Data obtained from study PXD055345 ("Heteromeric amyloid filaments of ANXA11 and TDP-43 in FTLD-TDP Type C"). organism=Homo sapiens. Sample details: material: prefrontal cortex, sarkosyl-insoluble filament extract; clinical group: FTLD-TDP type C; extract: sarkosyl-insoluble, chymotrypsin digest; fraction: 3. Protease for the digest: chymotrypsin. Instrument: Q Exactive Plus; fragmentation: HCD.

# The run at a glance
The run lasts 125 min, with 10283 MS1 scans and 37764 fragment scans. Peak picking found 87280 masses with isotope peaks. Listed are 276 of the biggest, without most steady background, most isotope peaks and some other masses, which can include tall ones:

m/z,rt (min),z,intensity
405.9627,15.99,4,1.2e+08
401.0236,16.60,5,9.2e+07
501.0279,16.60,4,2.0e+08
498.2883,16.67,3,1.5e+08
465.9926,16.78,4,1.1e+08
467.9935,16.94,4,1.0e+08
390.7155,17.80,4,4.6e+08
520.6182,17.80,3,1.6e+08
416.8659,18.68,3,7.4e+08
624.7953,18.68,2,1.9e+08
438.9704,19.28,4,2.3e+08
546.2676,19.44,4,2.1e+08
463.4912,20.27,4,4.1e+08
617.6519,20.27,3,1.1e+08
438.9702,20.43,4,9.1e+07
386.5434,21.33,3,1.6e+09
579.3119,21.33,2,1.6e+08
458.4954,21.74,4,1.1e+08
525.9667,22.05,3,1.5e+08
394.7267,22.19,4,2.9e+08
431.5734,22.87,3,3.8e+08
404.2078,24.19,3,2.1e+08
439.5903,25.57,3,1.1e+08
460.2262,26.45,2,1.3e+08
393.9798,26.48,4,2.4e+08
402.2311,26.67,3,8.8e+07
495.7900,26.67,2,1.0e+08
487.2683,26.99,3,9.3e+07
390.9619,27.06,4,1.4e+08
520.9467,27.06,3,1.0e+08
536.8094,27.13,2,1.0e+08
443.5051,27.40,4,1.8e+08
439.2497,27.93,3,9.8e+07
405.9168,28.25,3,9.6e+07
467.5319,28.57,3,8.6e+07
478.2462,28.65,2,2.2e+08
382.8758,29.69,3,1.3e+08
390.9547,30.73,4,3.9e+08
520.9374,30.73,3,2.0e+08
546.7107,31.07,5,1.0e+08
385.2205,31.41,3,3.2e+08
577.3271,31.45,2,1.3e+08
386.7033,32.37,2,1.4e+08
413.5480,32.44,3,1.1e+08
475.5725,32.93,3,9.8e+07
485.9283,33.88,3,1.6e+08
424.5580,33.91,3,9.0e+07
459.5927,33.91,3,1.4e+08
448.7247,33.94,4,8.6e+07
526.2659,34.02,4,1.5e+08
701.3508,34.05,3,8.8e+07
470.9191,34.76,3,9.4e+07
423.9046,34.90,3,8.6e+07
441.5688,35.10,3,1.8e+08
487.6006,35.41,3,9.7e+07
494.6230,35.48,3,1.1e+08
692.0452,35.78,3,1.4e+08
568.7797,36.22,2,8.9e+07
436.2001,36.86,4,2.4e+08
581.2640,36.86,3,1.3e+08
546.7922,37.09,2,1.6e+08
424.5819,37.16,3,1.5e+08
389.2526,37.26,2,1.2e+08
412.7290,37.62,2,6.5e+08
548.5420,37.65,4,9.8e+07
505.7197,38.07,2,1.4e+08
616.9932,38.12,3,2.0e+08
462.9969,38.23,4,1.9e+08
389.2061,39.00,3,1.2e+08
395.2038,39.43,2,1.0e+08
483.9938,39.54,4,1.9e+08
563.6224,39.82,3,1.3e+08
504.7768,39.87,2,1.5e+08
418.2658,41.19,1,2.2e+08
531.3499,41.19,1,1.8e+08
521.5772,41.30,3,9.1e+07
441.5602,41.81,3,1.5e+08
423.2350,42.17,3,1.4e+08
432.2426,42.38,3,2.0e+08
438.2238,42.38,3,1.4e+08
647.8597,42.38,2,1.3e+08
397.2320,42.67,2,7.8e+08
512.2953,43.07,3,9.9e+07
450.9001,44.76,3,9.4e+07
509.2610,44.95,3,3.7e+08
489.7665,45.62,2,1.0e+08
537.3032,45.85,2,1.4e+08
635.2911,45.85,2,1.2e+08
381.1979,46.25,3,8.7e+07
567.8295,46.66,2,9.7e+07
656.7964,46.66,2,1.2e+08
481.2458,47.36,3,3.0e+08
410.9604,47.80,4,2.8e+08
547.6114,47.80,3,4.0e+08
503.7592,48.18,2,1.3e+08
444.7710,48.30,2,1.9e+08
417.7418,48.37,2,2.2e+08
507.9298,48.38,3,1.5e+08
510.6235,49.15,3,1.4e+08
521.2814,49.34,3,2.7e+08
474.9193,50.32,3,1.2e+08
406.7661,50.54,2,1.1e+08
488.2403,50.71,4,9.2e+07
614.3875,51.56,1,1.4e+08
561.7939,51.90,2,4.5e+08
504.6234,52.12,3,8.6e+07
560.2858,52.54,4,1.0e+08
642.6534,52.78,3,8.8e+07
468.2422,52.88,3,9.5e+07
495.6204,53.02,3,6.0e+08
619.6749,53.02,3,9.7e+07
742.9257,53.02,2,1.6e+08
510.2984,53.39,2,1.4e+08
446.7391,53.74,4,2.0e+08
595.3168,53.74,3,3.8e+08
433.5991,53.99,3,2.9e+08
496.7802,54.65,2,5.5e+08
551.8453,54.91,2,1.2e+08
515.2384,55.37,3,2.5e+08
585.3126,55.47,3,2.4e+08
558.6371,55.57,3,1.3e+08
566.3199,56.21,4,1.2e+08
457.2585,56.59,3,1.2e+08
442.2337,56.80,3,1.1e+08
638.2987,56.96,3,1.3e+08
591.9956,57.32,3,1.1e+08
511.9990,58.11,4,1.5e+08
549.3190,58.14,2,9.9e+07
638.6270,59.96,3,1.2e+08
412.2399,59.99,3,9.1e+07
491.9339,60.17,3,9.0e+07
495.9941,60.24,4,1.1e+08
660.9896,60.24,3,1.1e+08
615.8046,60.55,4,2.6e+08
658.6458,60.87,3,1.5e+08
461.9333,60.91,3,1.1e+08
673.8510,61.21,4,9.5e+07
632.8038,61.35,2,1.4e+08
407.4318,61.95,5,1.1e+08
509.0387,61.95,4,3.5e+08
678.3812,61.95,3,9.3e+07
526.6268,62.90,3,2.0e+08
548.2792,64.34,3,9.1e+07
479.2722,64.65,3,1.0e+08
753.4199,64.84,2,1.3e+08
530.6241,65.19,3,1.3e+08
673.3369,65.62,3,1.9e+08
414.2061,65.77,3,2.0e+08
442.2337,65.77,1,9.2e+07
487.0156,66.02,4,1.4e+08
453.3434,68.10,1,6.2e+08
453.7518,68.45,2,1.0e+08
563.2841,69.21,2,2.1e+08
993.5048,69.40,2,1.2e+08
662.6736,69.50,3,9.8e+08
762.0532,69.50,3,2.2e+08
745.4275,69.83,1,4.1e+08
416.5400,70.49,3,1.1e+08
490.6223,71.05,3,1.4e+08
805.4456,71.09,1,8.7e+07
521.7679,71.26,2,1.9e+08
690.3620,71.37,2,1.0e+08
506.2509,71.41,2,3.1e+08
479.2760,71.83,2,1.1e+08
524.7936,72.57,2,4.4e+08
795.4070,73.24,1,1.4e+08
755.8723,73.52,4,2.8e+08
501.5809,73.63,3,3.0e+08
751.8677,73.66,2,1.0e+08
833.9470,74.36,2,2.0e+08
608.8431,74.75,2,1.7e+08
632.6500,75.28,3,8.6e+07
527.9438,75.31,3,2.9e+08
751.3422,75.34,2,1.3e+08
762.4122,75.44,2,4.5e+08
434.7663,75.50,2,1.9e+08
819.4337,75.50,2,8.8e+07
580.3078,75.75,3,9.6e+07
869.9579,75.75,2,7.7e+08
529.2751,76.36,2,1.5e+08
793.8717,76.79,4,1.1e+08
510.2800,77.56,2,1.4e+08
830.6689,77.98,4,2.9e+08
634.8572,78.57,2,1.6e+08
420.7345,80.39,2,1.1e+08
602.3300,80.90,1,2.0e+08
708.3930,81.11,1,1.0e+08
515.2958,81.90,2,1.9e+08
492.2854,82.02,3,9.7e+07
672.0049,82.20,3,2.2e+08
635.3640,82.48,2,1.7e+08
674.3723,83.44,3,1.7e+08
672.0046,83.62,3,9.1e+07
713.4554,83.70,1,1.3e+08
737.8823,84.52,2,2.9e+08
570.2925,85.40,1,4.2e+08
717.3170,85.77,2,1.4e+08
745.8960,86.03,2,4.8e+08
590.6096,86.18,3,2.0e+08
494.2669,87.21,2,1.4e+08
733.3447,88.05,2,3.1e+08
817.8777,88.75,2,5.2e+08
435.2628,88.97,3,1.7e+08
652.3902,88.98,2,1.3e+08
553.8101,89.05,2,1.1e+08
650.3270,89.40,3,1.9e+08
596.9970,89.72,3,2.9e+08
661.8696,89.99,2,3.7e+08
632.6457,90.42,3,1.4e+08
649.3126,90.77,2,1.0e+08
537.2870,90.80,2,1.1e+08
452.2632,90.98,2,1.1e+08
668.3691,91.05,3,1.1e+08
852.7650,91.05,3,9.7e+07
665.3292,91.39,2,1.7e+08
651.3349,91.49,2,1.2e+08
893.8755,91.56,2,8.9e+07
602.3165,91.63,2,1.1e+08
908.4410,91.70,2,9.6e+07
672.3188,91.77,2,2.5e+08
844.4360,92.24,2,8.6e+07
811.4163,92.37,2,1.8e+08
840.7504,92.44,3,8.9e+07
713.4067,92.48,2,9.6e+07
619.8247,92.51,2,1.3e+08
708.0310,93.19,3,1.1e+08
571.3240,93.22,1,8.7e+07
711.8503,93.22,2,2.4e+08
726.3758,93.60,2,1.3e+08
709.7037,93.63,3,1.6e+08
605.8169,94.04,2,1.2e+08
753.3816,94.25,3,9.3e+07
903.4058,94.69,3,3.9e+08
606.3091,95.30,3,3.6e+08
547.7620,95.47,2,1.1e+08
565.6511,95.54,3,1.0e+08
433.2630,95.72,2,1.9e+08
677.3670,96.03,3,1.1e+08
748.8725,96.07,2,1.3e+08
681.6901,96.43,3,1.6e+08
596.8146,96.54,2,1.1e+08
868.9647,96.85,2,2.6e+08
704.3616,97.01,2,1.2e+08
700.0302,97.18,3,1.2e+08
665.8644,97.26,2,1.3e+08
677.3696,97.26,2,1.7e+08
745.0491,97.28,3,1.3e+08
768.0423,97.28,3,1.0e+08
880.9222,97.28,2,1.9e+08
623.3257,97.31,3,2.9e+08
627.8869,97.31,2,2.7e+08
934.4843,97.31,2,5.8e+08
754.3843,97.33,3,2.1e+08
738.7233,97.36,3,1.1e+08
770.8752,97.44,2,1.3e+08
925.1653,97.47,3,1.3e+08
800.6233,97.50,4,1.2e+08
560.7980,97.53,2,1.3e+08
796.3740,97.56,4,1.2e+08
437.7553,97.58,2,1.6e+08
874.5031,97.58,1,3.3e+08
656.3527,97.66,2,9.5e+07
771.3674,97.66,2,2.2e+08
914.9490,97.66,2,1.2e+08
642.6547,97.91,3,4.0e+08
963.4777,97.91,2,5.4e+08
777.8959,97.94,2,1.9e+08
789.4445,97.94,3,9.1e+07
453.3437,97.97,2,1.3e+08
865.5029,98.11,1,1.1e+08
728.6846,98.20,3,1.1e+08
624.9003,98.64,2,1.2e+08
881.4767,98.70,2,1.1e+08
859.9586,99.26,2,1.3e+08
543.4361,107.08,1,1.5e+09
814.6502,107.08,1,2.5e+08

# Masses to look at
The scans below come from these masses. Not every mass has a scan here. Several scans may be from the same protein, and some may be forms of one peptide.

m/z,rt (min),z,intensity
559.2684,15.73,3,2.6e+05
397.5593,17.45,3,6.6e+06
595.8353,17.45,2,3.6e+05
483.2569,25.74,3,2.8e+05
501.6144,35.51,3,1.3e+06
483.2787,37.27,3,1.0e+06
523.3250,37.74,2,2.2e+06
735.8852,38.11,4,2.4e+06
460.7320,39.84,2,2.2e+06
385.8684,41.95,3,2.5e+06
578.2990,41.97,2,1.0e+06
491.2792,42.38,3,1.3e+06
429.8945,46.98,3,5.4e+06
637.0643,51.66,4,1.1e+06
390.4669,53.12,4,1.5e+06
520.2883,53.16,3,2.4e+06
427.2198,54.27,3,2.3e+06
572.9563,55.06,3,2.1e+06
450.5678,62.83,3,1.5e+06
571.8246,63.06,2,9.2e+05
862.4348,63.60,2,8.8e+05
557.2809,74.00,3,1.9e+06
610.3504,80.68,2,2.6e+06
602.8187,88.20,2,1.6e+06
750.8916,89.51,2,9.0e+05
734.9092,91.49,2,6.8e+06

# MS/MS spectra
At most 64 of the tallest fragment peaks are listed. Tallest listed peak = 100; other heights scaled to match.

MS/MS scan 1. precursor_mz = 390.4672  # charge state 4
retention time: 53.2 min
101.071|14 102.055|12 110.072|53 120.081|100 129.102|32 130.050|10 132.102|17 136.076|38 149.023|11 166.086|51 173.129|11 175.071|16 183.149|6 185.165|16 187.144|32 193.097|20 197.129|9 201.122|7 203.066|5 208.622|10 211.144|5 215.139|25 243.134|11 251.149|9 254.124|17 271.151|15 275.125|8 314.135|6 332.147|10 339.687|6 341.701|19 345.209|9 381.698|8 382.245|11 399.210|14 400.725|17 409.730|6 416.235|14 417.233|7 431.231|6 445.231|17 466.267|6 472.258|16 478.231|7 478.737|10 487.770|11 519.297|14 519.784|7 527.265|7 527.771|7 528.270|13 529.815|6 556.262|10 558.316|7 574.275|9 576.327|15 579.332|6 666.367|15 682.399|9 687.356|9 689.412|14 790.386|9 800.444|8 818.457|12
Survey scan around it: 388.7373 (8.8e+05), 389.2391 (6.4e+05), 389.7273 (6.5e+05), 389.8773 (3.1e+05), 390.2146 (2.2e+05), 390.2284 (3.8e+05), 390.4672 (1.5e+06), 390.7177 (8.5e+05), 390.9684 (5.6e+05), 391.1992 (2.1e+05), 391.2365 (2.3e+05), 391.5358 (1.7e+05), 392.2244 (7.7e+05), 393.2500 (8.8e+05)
Ranking:
1) NRQQTIELGHHIL 0.99
From: Protein TANC2 (TANC2, Q9HCD6)
Fragment ions:
101.071,immonium Q
102.055,immonium E
110.072,immonium H
132.102,y1
254.124,b2-NH3
271.151,b2
332.147,internal-GHH
345.209,y6^2
382.245,y3
399.210,b3
400.725,y7-H2O^2
409.730,y7^2
445.231,internal-LGHH
466.267,y8^2
519.297,y4
527.265,b4
576.327,y5
689.412,y6
800.444,y7-H2O
818.457,y7

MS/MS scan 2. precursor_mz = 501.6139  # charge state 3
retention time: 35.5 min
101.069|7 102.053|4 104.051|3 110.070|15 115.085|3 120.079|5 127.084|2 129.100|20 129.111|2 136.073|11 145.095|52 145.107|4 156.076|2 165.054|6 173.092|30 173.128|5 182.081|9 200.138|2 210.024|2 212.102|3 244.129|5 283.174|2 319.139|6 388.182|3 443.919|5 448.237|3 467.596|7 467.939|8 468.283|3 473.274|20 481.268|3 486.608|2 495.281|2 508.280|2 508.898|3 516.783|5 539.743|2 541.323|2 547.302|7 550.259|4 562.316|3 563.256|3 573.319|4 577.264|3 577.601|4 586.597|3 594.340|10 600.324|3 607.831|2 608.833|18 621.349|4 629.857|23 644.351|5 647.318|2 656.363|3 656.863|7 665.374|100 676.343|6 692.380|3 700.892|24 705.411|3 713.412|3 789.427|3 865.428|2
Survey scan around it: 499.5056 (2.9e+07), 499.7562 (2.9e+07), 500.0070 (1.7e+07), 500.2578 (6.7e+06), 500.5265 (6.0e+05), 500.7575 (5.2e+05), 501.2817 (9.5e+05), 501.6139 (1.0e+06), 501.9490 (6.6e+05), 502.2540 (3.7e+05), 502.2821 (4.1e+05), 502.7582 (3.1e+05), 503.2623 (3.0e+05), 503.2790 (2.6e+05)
Ranking:
1) TAAAGRGKLEVC[Carbamidomethyl]RL isolated at M+1 0.99
From: Protein TANC2 (TANC2, Q9HCD6)
Fragment ions:
145.095,a2
173.092,b2
244.129,b3
443.919,y12^3
448.237,y3
467.596,y13^3
495.281,p-H2O^3
547.302,y4
594.340,y10^2
621.349,y11-NH3^2
629.857,y11^2
656.363,y12-H2O^2
656.863,y12-NH3^2
665.374,y12^2
676.343,y5
692.380,y13-NH3^2
700.892,y13^2
713.412,b8
789.427,y6

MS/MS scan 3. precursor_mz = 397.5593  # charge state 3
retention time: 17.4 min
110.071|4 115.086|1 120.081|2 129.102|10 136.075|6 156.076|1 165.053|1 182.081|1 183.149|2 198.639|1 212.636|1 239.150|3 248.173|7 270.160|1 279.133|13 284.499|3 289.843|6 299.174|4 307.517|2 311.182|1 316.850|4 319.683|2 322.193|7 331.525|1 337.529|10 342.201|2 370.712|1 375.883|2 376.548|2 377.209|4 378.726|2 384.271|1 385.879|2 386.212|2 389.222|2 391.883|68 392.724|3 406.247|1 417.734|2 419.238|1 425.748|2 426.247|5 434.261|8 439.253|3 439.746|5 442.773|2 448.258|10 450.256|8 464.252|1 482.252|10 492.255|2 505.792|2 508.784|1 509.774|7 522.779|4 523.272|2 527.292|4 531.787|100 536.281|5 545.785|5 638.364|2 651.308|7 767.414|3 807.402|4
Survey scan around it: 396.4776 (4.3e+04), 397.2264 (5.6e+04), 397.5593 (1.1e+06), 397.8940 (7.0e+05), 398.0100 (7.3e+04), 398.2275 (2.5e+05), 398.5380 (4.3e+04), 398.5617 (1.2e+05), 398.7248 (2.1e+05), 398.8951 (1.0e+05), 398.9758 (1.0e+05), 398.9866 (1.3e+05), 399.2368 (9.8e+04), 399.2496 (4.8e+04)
Ranking:
1) KVRGVDRTPY 0.99
From: Dihydropyrimidinase-related protein 5 (DPYSL5, Q9BPU6)
Fragment ions:
136.075,immonium Y
182.081,y1
212.636,b4-NH3^2
279.133,y2
319.683,b6-NH3^2
384.271,b3
391.883,p-NH3^3
406.247,b7^2
448.258,b8-NH3^2
482.252,y8^2
522.779,y9-H2O^2
523.272,y9-NH3^2
531.787,y9^2
536.281,y4
638.364,b6-NH3
651.308,y5
807.402,y7

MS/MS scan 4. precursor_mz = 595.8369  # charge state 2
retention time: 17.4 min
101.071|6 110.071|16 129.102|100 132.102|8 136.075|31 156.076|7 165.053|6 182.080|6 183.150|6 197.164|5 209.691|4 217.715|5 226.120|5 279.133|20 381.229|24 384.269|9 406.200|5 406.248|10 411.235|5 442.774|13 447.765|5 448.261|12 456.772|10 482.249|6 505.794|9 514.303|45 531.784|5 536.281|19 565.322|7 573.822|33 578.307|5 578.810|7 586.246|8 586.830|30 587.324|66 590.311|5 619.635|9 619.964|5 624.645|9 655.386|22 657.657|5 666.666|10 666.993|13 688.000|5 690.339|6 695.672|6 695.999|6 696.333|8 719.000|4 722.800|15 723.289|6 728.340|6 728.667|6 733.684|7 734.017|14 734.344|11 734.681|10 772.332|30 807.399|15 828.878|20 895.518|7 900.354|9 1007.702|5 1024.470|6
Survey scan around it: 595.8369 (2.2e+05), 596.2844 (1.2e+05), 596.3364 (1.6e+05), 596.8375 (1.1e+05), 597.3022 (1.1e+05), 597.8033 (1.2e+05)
Same neutral mass as scan 3, at another charge and at about the same time. Recurring here: scan 3's b3, b7^2, y1, y2, y4, y7, y8^2 and y9^2.
Ranking:
1) KVRGVDRTPY 0.99
From: Dihydropyrimidinase-related protein 5 (DPYSL5, Q9BPU6)
Fragment ions:
136.075,immonium Y
182.080,y1
279.133,y2
384.269,b3
406.248,b7^2
447.765,b8-H2O^2
448.261,b8-NH3^2
456.772,b8^2
482.249,y8^2
531.784,y9^2
536.281,y4
586.830,p-H2O^2
587.324,p-NH3^2
655.386,b6
807.399,y7
895.518,b8-NH3

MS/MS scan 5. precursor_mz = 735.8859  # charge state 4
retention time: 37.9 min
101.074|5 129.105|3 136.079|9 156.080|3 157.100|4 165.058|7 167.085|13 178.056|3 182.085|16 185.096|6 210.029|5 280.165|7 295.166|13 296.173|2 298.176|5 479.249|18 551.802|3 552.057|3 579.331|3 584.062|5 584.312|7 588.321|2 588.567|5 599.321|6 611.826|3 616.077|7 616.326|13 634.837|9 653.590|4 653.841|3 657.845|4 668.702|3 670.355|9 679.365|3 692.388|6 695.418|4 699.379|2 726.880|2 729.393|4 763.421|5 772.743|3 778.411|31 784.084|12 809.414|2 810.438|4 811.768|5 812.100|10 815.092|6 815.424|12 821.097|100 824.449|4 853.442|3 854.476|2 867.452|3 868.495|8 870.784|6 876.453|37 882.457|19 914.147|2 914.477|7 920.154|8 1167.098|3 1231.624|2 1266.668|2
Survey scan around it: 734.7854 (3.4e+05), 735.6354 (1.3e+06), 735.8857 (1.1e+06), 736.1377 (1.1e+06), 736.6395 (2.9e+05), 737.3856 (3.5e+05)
Ranking: unidentified

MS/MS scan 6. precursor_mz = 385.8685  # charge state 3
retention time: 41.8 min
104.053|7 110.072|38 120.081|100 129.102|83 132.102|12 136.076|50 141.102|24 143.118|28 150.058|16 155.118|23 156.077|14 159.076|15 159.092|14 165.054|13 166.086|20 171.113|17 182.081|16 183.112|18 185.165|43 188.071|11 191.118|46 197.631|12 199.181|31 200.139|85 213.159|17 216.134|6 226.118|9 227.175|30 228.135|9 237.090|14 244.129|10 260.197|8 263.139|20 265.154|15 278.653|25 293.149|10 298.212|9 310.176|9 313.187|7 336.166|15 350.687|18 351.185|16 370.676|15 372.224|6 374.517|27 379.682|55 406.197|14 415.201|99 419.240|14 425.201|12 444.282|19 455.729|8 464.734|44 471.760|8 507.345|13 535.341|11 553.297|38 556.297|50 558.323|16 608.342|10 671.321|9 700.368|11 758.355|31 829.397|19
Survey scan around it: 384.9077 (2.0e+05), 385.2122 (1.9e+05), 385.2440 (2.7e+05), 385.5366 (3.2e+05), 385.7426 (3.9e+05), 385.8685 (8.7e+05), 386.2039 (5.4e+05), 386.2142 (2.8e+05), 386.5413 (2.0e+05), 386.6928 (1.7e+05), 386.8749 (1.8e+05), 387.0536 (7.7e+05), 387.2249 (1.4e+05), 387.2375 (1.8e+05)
Ranking:
1) NIVASDHRPF 0.99
From: Dihydropyrimidinase-related protein 5 (DPYSL5, Q9BPU6)
Fragment ions:
110.072,immonium H
120.081,immonium F
143.118,internal-VA-CO
159.076,internal-AS
166.086,y1
171.113,internal-VA
185.165,internal-IV-CO
200.139,a2
213.159,internal-IV
228.135,b2
263.139,y2
278.653,y4^2
310.176,b3-NH3
336.166,y5^2
370.676,y6-H2O^2
379.682,y6^2
406.197,y7-H2O^2
415.201,y7^2
419.240,y3
455.729,y8-H2O^2
464.734,y8^2
556.297,y4
671.321,y5
758.355,y6
829.397,y7

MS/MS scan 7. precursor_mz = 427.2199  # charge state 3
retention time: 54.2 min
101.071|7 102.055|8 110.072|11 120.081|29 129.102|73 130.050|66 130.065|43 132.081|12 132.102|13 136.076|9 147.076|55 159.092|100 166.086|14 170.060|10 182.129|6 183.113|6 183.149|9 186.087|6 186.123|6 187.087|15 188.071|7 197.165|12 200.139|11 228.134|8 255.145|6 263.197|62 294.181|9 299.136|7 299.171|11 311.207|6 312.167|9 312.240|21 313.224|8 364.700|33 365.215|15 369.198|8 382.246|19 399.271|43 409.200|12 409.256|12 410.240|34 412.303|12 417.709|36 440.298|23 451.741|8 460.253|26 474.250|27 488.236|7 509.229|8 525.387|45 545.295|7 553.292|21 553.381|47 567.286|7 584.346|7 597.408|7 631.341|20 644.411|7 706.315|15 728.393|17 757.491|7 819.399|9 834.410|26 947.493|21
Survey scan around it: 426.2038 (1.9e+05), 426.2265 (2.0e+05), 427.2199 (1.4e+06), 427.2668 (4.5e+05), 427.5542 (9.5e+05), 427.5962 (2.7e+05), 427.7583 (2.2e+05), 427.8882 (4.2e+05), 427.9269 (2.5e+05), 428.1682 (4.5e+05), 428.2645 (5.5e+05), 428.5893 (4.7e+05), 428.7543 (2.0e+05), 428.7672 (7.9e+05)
Ranking:
1) KFGRTEDLWQ 0.75
From: Transmembrane protein 50A (TMEM50A, O95807), if the peptide is right
Fragment ions:
101.071,immonium Q
102.055,immonium E
120.081,immonium F
130.050,y1-NH3
147.076,y1
159.092,immonium W
409.200,b7-NH3^2
417.709,b7^2
474.250,b8^2
567.286,b9^2
834.410,b7
947.493,b8

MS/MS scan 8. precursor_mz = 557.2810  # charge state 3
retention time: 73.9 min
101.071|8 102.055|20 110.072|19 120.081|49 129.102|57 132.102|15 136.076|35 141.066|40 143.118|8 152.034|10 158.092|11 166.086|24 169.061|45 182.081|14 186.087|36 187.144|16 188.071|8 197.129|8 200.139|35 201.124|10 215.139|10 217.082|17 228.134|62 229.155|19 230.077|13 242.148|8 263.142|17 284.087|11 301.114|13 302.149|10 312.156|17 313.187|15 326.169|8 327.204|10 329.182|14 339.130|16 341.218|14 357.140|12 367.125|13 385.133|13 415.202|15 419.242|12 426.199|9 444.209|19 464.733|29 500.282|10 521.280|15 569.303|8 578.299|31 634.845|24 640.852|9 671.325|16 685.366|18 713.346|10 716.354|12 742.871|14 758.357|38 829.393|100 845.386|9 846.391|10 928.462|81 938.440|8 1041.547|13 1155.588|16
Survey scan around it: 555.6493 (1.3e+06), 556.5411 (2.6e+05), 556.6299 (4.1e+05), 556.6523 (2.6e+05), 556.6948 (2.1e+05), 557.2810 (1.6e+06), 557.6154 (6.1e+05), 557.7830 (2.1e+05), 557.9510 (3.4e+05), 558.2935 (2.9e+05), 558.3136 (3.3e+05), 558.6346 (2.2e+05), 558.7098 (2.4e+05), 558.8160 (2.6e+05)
Compared with scan 6, this peptide measures about 514.24 Da heavier. Recurring here: scan 6's y1, y2, y3, y5, y6, y7, y7^2 and y8^2.
Ranking:
1) ANDTLNIVASDHRPF 0.99
From: Dihydropyrimidinase-related protein 5 (DPYSL5, Q9BPU6)
Fragment ions:
110.072,immonium H
120.081,immonium F
158.092,a2
166.086,y1
169.061,b2-NH3
186.087,b2
187.144,internal-TL-CO
197.129,internal-TL-H2O
200.139,internal-LN-CO
215.139,internal-TL
217.082,internal-DT
228.134,internal-LN
230.077,internal-ND
263.142,y2
284.087,b3-NH3
301.114,b3
327.204,internal-NIV
329.182,internal-TLN
341.218,internal-LNI
385.133,b4-NH3
415.202,y7^2
419.242,y3
444.209,internal-NDTL
464.733,y8^2
521.280,y9^2
578.299,y10^2
634.845,y11^2
671.325,y5
685.366,y12^2
742.871,y13^2
758.357,y6
829.393,y7
928.462,y8
1041.547,y9
1155.588,y10

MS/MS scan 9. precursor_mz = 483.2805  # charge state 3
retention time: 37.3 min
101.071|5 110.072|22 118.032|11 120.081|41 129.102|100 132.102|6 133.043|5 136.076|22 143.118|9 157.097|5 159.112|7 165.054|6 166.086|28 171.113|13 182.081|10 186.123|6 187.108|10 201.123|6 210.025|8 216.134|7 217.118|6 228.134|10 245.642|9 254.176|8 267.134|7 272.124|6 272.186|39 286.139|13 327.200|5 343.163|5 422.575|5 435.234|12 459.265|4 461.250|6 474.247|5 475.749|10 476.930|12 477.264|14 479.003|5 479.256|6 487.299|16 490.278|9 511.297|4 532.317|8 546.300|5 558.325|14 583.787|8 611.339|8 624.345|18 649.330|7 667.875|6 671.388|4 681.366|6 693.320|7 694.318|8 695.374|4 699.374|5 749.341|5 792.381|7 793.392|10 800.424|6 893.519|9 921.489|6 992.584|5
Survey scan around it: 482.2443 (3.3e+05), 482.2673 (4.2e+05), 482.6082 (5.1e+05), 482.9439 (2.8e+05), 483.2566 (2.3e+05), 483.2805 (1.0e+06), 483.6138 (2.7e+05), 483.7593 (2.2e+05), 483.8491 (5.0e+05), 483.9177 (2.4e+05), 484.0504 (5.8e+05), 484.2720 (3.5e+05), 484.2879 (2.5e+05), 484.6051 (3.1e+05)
Ranking:
1) LGDVAVVVHPGKKE 0.90
From: Dihydropyrimidinase-related protein 5 (DPYSL5, Q9BPU6)
Fragment ions:
110.072,immonium H
143.118,a2
171.113,b2
286.139,b3
532.317,y10^2
558.325,y5
667.875,y13^2
893.519,y8
992.584,y9

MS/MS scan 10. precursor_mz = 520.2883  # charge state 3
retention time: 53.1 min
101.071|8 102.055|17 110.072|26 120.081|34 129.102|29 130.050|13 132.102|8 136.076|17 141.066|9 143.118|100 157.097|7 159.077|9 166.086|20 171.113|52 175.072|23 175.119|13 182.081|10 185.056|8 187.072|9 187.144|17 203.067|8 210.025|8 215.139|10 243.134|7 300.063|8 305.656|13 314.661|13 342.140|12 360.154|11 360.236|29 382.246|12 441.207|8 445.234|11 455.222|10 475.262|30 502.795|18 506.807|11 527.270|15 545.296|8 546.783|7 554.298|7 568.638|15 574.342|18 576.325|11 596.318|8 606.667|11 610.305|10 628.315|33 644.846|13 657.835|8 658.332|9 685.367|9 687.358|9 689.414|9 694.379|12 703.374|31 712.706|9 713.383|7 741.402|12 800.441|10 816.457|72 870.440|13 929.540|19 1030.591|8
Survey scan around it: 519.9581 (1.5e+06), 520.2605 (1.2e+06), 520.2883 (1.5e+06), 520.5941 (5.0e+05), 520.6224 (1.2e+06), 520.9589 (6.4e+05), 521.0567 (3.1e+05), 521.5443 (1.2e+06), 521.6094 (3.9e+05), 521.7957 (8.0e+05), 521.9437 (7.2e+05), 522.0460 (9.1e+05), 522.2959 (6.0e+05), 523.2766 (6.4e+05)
The same neutral mass as scan 1, at another charge and at about the same time. Shared peaks include that scan's b4, y1, y3, y5 and y6.
Ranking:
1) NRQQTIELGHHIL 0.99
From: Protein TANC2 (TANC2, Q9HCD6)
Fragment ions:
101.071,immonium Q
102.055,immonium E
110.072,immonium H
132.102,y1
305.656,b5-H2O^2
314.661,b5^2
382.246,y3
527.270,b4
576.325,y5
610.305,b5-H2O
628.315,b5
644.846,y11^2
657.835,b11^2
658.332,b11^2 13C
689.414,y6
741.402,b6
800.441,y7-H2O
870.440,b7

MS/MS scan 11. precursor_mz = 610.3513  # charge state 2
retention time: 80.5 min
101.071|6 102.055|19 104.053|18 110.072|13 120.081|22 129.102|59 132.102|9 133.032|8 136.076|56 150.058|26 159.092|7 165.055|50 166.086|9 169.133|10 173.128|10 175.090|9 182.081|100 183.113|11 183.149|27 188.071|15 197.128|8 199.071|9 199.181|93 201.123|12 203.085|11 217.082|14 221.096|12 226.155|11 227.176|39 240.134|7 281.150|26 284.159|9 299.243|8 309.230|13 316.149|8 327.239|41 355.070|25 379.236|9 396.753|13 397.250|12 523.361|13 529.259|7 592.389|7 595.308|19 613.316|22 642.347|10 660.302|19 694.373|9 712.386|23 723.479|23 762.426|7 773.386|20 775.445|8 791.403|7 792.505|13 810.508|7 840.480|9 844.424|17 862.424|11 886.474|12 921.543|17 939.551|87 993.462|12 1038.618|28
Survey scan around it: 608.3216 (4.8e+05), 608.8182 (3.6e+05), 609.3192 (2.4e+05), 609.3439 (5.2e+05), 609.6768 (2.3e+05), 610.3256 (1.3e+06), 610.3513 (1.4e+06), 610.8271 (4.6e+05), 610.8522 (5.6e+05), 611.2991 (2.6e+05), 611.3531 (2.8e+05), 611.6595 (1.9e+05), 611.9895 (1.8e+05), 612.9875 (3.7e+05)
Ranking:
1) KVVPVSLSEVY 0.99
From: Protein TANC2 (TANC2, Q9HCD6)
Fragment ions:
102.055,immonium E
136.076,immonium Y
182.081,y1
281.150,y2
284.159,internal-PVS
299.243,a3
309.230,b3-H2O
316.149,internal-SEV
327.239,b3
396.753,b8-H2O^2
523.361,b5
613.316,internal-PVSLSE
723.479,b7
792.505,b8-H2O
810.508,b8
921.543,b9-H2O
939.551,b9
1038.618,b10

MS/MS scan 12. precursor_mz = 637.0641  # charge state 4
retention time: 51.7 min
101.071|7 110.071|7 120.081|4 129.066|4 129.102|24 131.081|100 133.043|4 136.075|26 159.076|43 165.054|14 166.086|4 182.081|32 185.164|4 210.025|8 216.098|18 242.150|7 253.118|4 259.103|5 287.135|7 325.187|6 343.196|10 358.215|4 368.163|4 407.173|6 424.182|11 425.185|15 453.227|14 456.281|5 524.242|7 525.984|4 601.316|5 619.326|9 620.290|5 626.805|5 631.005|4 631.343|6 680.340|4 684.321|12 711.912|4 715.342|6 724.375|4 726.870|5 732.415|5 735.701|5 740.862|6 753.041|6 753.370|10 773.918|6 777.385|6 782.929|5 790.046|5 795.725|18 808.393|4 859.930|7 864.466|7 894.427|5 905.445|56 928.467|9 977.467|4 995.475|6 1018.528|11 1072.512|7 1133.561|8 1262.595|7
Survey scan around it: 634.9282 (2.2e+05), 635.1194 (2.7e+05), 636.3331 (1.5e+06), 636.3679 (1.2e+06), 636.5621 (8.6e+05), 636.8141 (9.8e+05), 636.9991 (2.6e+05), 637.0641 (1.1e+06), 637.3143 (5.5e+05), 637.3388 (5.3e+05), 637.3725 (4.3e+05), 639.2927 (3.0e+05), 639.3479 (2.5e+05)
Ranking:
1) SAGAIC[Carbamidomethyl]QHGGLTKEDLPQRPSSAY isolated at M+2 0.99
From: Protein TANC2 (TANC2, Q9HCD6)
Fragment ions:
101.071,immonium Q
110.071,immonium H
129.066,internal-AG
131.081,a2
133.043,immonium C(cam)
136.075,immonium Y
159.076,b2
182.081,y1
216.098,b3
242.150,internal-GAI
253.118,y2
287.135,b4
453.227,y8^2
680.340,y6
715.342,y19^3
753.041,y20^3
753.370,y20^3 13C
795.725,y22^3
808.393,y7
859.930,y16^2
905.445,y8
928.467,y17^2
1018.528,y9
1072.512,y19^2
1133.561,y10
1262.595,y11

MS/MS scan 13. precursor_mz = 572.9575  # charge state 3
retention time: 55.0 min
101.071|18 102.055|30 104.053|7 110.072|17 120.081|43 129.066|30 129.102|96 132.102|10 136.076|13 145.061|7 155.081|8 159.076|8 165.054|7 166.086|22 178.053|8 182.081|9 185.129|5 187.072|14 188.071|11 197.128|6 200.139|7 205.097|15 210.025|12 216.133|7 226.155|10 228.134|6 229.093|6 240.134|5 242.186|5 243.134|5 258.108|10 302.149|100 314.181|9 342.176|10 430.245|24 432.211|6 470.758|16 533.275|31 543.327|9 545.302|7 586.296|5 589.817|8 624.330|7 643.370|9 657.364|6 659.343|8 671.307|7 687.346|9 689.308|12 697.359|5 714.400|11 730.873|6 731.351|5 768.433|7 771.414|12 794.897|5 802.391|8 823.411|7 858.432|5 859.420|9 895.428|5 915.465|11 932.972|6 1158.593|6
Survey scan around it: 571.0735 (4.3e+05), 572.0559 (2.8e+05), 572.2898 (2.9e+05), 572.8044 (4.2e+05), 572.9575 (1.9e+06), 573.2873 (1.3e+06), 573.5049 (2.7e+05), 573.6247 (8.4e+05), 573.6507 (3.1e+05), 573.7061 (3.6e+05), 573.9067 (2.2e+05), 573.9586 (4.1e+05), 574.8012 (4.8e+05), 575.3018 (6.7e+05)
Ranking:
1) AGESSKELGSGGNIKPW 0.99
From: Protein TANC2 (TANC2, Q9HCD6)
Fragment ions:
101.071,a2
102.055,immonium E
129.066,b2
205.097,y1
229.093,internal-GGN
258.108,b3
302.149,y2
342.176,internal-GGNI
430.245,y3
432.211,internal-ESSK
543.327,y4
657.364,y5
689.308,b7
697.359,y6-NH3
714.400,y6
771.414,y7
794.897,y15^2
802.391,b8
823.411,y16^2
859.420,b9
915.465,y9

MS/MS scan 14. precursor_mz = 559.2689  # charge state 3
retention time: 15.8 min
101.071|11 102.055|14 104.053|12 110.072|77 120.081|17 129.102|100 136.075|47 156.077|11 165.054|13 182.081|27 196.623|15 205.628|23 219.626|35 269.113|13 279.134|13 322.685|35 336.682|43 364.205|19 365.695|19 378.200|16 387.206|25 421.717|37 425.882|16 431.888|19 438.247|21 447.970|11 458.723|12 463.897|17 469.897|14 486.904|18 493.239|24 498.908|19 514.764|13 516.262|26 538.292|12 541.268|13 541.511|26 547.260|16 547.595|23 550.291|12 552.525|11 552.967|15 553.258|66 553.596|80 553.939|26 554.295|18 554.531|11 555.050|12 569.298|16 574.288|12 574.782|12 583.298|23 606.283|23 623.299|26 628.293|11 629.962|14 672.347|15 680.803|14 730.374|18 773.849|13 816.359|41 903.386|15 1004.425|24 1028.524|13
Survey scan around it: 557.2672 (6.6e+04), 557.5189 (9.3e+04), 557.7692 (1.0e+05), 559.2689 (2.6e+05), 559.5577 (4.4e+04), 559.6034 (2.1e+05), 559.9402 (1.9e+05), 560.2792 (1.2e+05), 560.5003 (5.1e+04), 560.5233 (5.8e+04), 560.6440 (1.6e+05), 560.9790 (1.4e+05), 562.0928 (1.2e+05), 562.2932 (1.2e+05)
Ranking:
1) RPSPPHTSPAHQGGSY 0.99
From: Protein TANC2 (TANC2, Q9HCD6)
Fragment ions:
101.071,immonium Q
110.072,immonium H
136.075,immonium Y
182.081,y1
219.626,b4^2
269.113,y2
336.682,b6^2
378.200,b7-H2O^2
387.206,b7^2
421.717,b8-H2O^2
438.247,b4
514.764,b10^2
553.258,p-H2O^3
553.596,p-NH3^3
574.288,b11-H2O^2
574.782,b11-NH3^2
583.298,b11^2
672.347,b6
816.359,y8
903.386,y9
1004.425,y10
1028.524,b10

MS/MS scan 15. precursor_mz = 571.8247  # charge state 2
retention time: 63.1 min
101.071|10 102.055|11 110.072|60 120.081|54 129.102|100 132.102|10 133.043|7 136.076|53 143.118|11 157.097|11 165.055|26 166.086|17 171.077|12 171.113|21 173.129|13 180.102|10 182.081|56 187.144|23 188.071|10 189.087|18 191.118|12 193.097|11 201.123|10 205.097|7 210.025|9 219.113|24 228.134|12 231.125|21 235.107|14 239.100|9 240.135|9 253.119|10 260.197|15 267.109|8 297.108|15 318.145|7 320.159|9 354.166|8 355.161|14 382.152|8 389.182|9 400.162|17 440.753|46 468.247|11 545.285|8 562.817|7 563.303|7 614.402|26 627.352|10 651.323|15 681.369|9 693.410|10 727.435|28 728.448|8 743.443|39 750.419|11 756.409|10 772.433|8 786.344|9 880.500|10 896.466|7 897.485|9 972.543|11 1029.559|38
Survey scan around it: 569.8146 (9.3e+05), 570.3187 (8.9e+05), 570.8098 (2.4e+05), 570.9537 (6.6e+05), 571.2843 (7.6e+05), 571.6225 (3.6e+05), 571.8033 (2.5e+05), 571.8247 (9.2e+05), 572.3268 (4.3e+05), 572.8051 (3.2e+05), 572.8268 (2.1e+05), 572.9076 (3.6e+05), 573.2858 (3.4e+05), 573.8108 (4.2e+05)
Ranking:
1) IGGSTPEQIKL 0.90
From: Autophagy-related protein 2 homolog B (ATG2B, Q96BY7)
Fragment ions:
101.071,immonium Q
102.055,immonium E
132.102,y1
143.118,a2
171.113,b2
228.134,b3
260.197,y2
562.817,p-H2O^2
727.435,y6
972.543,y9
1029.559,y10

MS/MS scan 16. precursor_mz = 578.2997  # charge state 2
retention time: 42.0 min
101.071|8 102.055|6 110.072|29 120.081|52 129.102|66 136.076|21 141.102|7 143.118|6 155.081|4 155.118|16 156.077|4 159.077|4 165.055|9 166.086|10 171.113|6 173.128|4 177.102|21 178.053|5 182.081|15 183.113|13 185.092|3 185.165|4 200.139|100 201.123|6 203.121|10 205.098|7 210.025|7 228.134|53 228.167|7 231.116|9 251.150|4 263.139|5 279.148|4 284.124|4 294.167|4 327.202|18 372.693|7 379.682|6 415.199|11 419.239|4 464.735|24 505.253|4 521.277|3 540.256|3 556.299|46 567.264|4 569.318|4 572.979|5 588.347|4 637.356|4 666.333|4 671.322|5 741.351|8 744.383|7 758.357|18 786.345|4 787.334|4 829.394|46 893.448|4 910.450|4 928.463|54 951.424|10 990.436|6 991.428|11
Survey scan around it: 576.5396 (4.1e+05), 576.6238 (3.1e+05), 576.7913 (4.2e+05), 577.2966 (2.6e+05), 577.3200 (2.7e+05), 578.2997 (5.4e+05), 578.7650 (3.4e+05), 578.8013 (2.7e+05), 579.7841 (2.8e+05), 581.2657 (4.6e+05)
The same neutral mass as scan 6, at another charge and at about the same time. The peaks in common include that scan's y3, y4, y5, y6, y6^2, y7, y7^2 and y8^2.
Ranking:
1) NIVASDHRPF 0.99
From: Dihydropyrimidinase-related protein 5 (DPYSL5, Q9BPU6)
Fragment ions:
110.072,immonium H
120.081,immonium F
143.118,internal-VA-CO
159.077,internal-AS
166.086,y1
171.113,internal-VA
200.139,a2
228.134,b2
263.139,y2
294.167,internal-HR
327.202,b3
379.682,y6^2
415.199,y7^2
419.239,y3
464.735,y8^2
521.277,y9^2
556.299,y4
671.322,y5
758.357,y6
829.394,y7
910.450,y8-H2O
928.463,y8

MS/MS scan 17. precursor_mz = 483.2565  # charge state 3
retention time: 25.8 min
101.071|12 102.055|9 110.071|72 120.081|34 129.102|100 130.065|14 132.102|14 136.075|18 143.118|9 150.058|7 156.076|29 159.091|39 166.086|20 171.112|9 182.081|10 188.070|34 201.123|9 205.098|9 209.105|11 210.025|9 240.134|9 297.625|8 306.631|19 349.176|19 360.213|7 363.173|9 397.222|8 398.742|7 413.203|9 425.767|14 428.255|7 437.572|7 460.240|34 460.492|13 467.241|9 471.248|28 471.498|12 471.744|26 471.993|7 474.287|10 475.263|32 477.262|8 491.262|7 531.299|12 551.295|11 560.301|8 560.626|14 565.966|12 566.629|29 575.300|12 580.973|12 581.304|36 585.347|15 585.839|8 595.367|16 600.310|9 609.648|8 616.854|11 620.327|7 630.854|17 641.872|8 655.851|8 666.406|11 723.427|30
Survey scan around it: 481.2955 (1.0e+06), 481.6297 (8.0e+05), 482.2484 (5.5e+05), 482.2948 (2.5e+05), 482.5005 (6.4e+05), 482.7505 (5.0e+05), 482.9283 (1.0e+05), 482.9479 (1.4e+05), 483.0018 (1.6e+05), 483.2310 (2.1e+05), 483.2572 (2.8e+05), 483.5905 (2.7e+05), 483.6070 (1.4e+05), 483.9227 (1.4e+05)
Ranking:
1) HAC[Carbamidomethyl]KDIGAIARVH 0.99
From: Dihydropyrimidinase-related protein 5 (DPYSL5, Q9BPU6)
Fragment ions:
110.071,immonium H
156.076,y1
209.105,b2
297.625,b5-H2O^2
306.631,b5^2
363.173,b6^2
437.572,y12^3
595.367,y5
620.327,y11^2
655.851,y12^2
666.406,y6
723.427,y7

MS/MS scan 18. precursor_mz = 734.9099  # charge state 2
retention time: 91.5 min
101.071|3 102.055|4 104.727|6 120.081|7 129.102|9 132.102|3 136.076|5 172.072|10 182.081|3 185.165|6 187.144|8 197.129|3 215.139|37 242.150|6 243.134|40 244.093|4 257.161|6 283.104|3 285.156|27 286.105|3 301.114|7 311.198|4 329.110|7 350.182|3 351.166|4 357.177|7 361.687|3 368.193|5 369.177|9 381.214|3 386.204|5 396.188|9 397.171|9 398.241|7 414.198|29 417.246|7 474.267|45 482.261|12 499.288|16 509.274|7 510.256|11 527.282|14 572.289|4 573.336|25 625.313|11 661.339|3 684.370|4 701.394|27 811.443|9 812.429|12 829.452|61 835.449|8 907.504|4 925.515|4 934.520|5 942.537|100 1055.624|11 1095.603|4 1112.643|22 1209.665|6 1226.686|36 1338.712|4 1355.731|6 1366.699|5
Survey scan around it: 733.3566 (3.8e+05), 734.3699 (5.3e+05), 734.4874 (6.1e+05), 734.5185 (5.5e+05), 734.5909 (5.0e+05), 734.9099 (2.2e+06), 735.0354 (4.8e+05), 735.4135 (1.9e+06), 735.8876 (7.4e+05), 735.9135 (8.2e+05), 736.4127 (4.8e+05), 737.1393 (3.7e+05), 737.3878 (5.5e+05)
Ranking:
1) IENGIIQQVGREL 0.99
From: Dihydropyrimidinase-related protein 5 (DPYSL5, Q9BPU6)
Fragment ions:
101.071,immonium Q
102.055,immonium E
132.102,y1
172.072,internal-NG
215.139,a2
242.150,internal-IQ
243.134,b2
244.093,internal-EN
283.104,internal-ENG-H2O
285.156,internal-NGI
301.114,internal-ENG
357.177,b3
386.204,a4
396.188,b4-H2O
397.171,b4-NH3
398.241,internal-NGII
414.198,b4
417.246,y3
474.267,y4
499.288,a5
509.274,b5-H2O
510.256,b5-NH3
527.282,b5
573.336,y5
684.370,y6-NH3
701.394,y6
811.443,y7-H2O
812.429,y7-NH3
829.452,y7
925.515,y8-NH3
942.537,y8
1055.624,y9
1112.643,y10
1209.665,y11-NH3
1226.686,y11
1338.712,y12-NH3
1355.731,y12

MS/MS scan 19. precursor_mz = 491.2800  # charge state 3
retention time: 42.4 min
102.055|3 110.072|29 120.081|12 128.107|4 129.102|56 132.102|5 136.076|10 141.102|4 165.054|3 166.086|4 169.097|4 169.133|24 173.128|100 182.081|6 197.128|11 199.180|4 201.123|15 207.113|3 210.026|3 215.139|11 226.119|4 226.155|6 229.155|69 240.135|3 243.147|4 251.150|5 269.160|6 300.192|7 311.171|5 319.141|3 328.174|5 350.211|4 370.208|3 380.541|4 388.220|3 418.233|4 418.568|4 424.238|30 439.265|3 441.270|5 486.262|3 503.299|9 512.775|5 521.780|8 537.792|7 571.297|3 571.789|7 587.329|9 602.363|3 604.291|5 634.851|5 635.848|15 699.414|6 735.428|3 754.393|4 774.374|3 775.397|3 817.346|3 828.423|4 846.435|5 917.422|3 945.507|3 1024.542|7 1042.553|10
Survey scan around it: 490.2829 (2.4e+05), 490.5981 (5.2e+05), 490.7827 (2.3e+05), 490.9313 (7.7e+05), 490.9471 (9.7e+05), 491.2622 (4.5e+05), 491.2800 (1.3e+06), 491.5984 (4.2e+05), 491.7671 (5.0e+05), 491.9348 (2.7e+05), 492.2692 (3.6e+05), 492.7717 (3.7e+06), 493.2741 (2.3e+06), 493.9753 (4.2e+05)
Ranking:
1) SLPVNKTDTSKAPL isolated at M+1 0.90
From: Autophagy-related protein 2 homolog B (ATG2B, Q96BY7)
Fragment ions:
132.102,y1
173.128,a2
201.123,b2
229.155,y2
300.192,y3
311.171,internal-PVN
388.220,internal-TSKA
424.238,y12^3
439.265,internal-PVNK
537.792,y10^2
587.329,y11^2
635.848,y12^2

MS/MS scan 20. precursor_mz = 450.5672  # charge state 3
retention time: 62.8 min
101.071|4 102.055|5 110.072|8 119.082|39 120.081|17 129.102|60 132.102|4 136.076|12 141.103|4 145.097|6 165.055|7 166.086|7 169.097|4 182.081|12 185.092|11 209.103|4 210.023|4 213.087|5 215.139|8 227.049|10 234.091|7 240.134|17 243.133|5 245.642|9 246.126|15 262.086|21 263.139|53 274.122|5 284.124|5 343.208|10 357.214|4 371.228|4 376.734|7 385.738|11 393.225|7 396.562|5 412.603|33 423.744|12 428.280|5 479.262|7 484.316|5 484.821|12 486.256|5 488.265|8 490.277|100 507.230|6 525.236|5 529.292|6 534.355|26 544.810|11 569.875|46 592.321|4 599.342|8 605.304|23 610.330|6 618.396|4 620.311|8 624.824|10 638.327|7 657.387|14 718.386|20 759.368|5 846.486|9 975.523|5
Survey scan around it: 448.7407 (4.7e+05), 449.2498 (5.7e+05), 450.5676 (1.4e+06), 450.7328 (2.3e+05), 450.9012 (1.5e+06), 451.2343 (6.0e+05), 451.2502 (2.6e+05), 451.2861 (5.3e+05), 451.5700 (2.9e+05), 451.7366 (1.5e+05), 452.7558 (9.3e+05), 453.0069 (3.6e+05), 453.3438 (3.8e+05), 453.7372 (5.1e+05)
Ranking:
1) TC[Carbamidomethyl]IEKIDPARF 0.99
From: Autophagy-related protein 2 homolog B (ATG2B, Q96BY7)
Fragment ions:
102.055,immonium E
120.081,immonium F
166.086,y1
234.091,a2
245.642,y4^2
262.086,b2
284.124,internal-DPA
357.214,internal-KID
371.228,internal-IEK
393.225,y3
423.744,y7^2
479.262,y8-H2O^2
484.316,internal-IEKI
486.256,internal-EKID
488.265,y8^2
490.277,y4
544.810,y9^2
605.304,y5
624.824,y10^2
718.386,y6
846.486,y7
975.523,y8

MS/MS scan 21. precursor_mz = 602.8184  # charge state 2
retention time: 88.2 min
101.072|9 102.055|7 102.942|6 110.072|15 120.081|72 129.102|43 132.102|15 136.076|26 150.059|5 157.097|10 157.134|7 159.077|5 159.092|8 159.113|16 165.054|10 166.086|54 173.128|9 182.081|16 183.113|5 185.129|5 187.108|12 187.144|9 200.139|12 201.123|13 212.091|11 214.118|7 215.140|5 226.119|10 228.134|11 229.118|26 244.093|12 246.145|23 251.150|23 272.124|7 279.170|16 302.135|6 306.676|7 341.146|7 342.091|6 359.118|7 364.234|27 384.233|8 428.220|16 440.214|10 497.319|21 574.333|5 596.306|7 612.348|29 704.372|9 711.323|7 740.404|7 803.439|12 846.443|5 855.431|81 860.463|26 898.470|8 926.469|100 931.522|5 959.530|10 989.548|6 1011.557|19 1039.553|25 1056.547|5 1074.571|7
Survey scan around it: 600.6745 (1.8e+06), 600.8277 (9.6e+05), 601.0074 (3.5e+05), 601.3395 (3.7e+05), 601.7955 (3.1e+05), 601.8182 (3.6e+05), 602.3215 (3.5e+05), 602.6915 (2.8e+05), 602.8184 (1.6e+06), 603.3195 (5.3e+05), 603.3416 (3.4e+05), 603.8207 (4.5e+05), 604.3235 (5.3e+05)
Ranking:
1) RLNIDQDALF 0.95
From: Autophagy-related protein 2 homolog B (ATG2B, Q96BY7)
Fragment ions:
101.072,immonium Q
120.081,immonium F
157.134,internal-AL-CO
166.086,y1
185.129,internal-AL
200.139,internal-LN-CO
201.123,internal-ID-CO
228.134,internal-LN
229.118,internal-ID
244.093,internal-DQ
279.170,y2
306.676,b5^2
359.118,internal-DQD
384.233,b3
428.220,b7^2
497.319,b4
612.348,b5
740.404,b6
855.431,b7
898.470,a8
926.469,b8
1011.557,a9
1039.553,b9

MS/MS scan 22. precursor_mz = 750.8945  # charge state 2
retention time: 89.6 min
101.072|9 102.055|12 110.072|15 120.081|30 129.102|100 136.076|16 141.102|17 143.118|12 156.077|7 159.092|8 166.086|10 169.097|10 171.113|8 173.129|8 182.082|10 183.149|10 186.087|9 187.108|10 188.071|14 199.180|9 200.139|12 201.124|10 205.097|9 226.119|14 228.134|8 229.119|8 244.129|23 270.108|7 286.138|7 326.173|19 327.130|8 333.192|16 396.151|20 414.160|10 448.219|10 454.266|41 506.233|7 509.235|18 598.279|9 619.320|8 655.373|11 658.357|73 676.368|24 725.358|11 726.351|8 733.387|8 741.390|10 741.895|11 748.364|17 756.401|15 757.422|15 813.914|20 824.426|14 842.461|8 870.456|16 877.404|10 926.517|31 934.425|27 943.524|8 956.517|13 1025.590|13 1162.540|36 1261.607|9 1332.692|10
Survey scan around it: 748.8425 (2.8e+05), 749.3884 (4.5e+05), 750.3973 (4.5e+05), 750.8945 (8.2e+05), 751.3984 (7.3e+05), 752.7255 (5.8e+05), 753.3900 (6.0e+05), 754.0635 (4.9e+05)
Ranking:
1) QGTGSLAQVPLDKW isolated at M+1 0.99
From: Autophagy-related protein 2 homolog B (ATG2B, Q96BY7)
Fragment ions:
101.072,a1
159.092,immonium W
186.087,b2
205.097,y1
270.108,b3-NH3
326.173,internal-PLD
327.130,b4-NH3
333.192,y2
414.160,b5-NH3
448.219,y3
454.266,internal-PLDK
598.279,b7-NH3
658.357,y5
725.358,b8-H2O
741.390,p-H2O^2
741.895,p-H2O^2 13C
757.422,y6
824.426,b9-H2O
956.517,y8

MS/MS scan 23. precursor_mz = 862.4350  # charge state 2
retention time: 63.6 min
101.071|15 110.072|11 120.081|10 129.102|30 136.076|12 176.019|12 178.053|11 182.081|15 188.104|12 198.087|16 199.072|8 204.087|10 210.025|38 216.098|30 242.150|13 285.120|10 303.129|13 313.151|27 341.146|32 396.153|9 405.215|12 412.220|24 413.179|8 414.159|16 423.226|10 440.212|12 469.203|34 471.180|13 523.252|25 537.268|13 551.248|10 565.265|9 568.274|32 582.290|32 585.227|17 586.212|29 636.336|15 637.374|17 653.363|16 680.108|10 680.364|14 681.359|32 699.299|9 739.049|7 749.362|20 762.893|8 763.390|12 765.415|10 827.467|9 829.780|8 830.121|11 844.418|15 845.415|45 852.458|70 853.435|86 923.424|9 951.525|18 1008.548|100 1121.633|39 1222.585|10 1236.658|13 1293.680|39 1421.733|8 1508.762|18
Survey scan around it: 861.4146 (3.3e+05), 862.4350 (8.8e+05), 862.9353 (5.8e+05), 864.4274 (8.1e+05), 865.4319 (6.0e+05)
Ranking:
1) QSSQGDIGVSQSRLVY 0.99
From: Protein TANC2 (TANC2, Q9HCD6)
Fragment ions:
101.071,a1
136.076,immonium Y
182.081,y1
188.104,a2
198.087,b2-H2O
199.072,b2-NH3
216.098,b2
285.120,b3-H2O
303.129,b3
413.179,b4-H2O
414.159,b4-NH3
471.180,b5-NH3
585.227,b6-H2O
586.212,b6-NH3
699.299,b7-NH3
762.893,b15-H2O^2
763.390,b15-NH3^2
852.458,y7
853.435,p-H2O^2
951.525,y8
1008.548,y9
1121.633,y10
1236.658,y11
1293.680,y12
1421.733,y13
1508.762,y14

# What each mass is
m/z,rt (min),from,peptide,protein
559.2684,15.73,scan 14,RPSPPHTSPAHQGGSY,TANC2
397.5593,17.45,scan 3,KVRGVDRTPY,DPYSL5
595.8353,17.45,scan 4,KVRGVDRTPY,DPYSL5
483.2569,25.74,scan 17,HAC[Carbamidomethyl]KDIGAIARVH,DPYSL5
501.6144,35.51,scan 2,TAAAGRGKLEVC[Carbamidomethyl]RL isolated at M+1,TANC2
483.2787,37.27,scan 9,LGDVAVVVHPGKKE,DPYSL5
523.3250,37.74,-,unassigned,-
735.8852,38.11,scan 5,unassigned,-
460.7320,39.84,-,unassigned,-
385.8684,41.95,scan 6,NIVASDHRPF,DPYSL5
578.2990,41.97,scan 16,NIVASDHRPF,DPYSL5
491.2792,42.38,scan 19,SLPVNKTDTSKAPL isolated at M+1,ATG2B
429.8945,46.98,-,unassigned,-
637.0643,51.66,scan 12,SAGAIC[Carbamidomethyl]QHGGLTKEDLPQRPSSAY isolated at M+2,TANC2
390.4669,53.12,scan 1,NRQQTIELGHHIL,TANC2
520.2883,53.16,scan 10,NRQQTIELGHHIL,TANC2
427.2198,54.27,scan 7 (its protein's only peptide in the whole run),KFGRTEDLWQ (uncertain),"TMEM50A, if the peptide is right (rests on one peptide)"
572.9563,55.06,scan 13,AGESSKELGSGGNIKPW,TANC2
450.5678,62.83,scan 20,TC[Carbamidomethyl]IEKIDPARF,ATG2B
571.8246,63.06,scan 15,IGGSTPEQIKL,ATG2B
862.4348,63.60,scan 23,QSSQGDIGVSQSRLVY,TANC2
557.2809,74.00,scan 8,ANDTLNIVASDHRPF,DPYSL5
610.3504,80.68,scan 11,KVVPVSLSEVY,TANC2
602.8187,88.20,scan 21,RLNIDQDALF,ATG2B
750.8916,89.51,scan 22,QGTGSLAQVPLDKW isolated at M+1,ATG2B
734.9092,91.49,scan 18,IENGIIQQVGREL,DPYSL5

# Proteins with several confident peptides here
- Scans 1, 2, 10, 11, 12, 13, 14 and 23: 7 peptides of Protein TANC2 (TANC2, Q9HCD6). These scans cover residues 198-214, 677-687, 805-817, 1039-1052, 1499-1514, 1645-1660 and 1682-1705 of its 1990 residues.
- Scans 3, 4, 6, 8, 9, 16, 17 and 18: 6 peptides of Dihydropyrimidinase-related protein 5 (DPYSL5, Q9BPU6). These scans cover residues 30-42, 179-191, 315-329 and 483-506 of its 564 residues.
- Scans 15, 19, 20, 21 and 22: 5 peptides of Autophagy-related protein 2 homolog B (ATG2B, Q96BY7). These scans cover residues 41-54, 545-555, 794-804, 1526-1539 and 1708-1717 of its 2078 residues.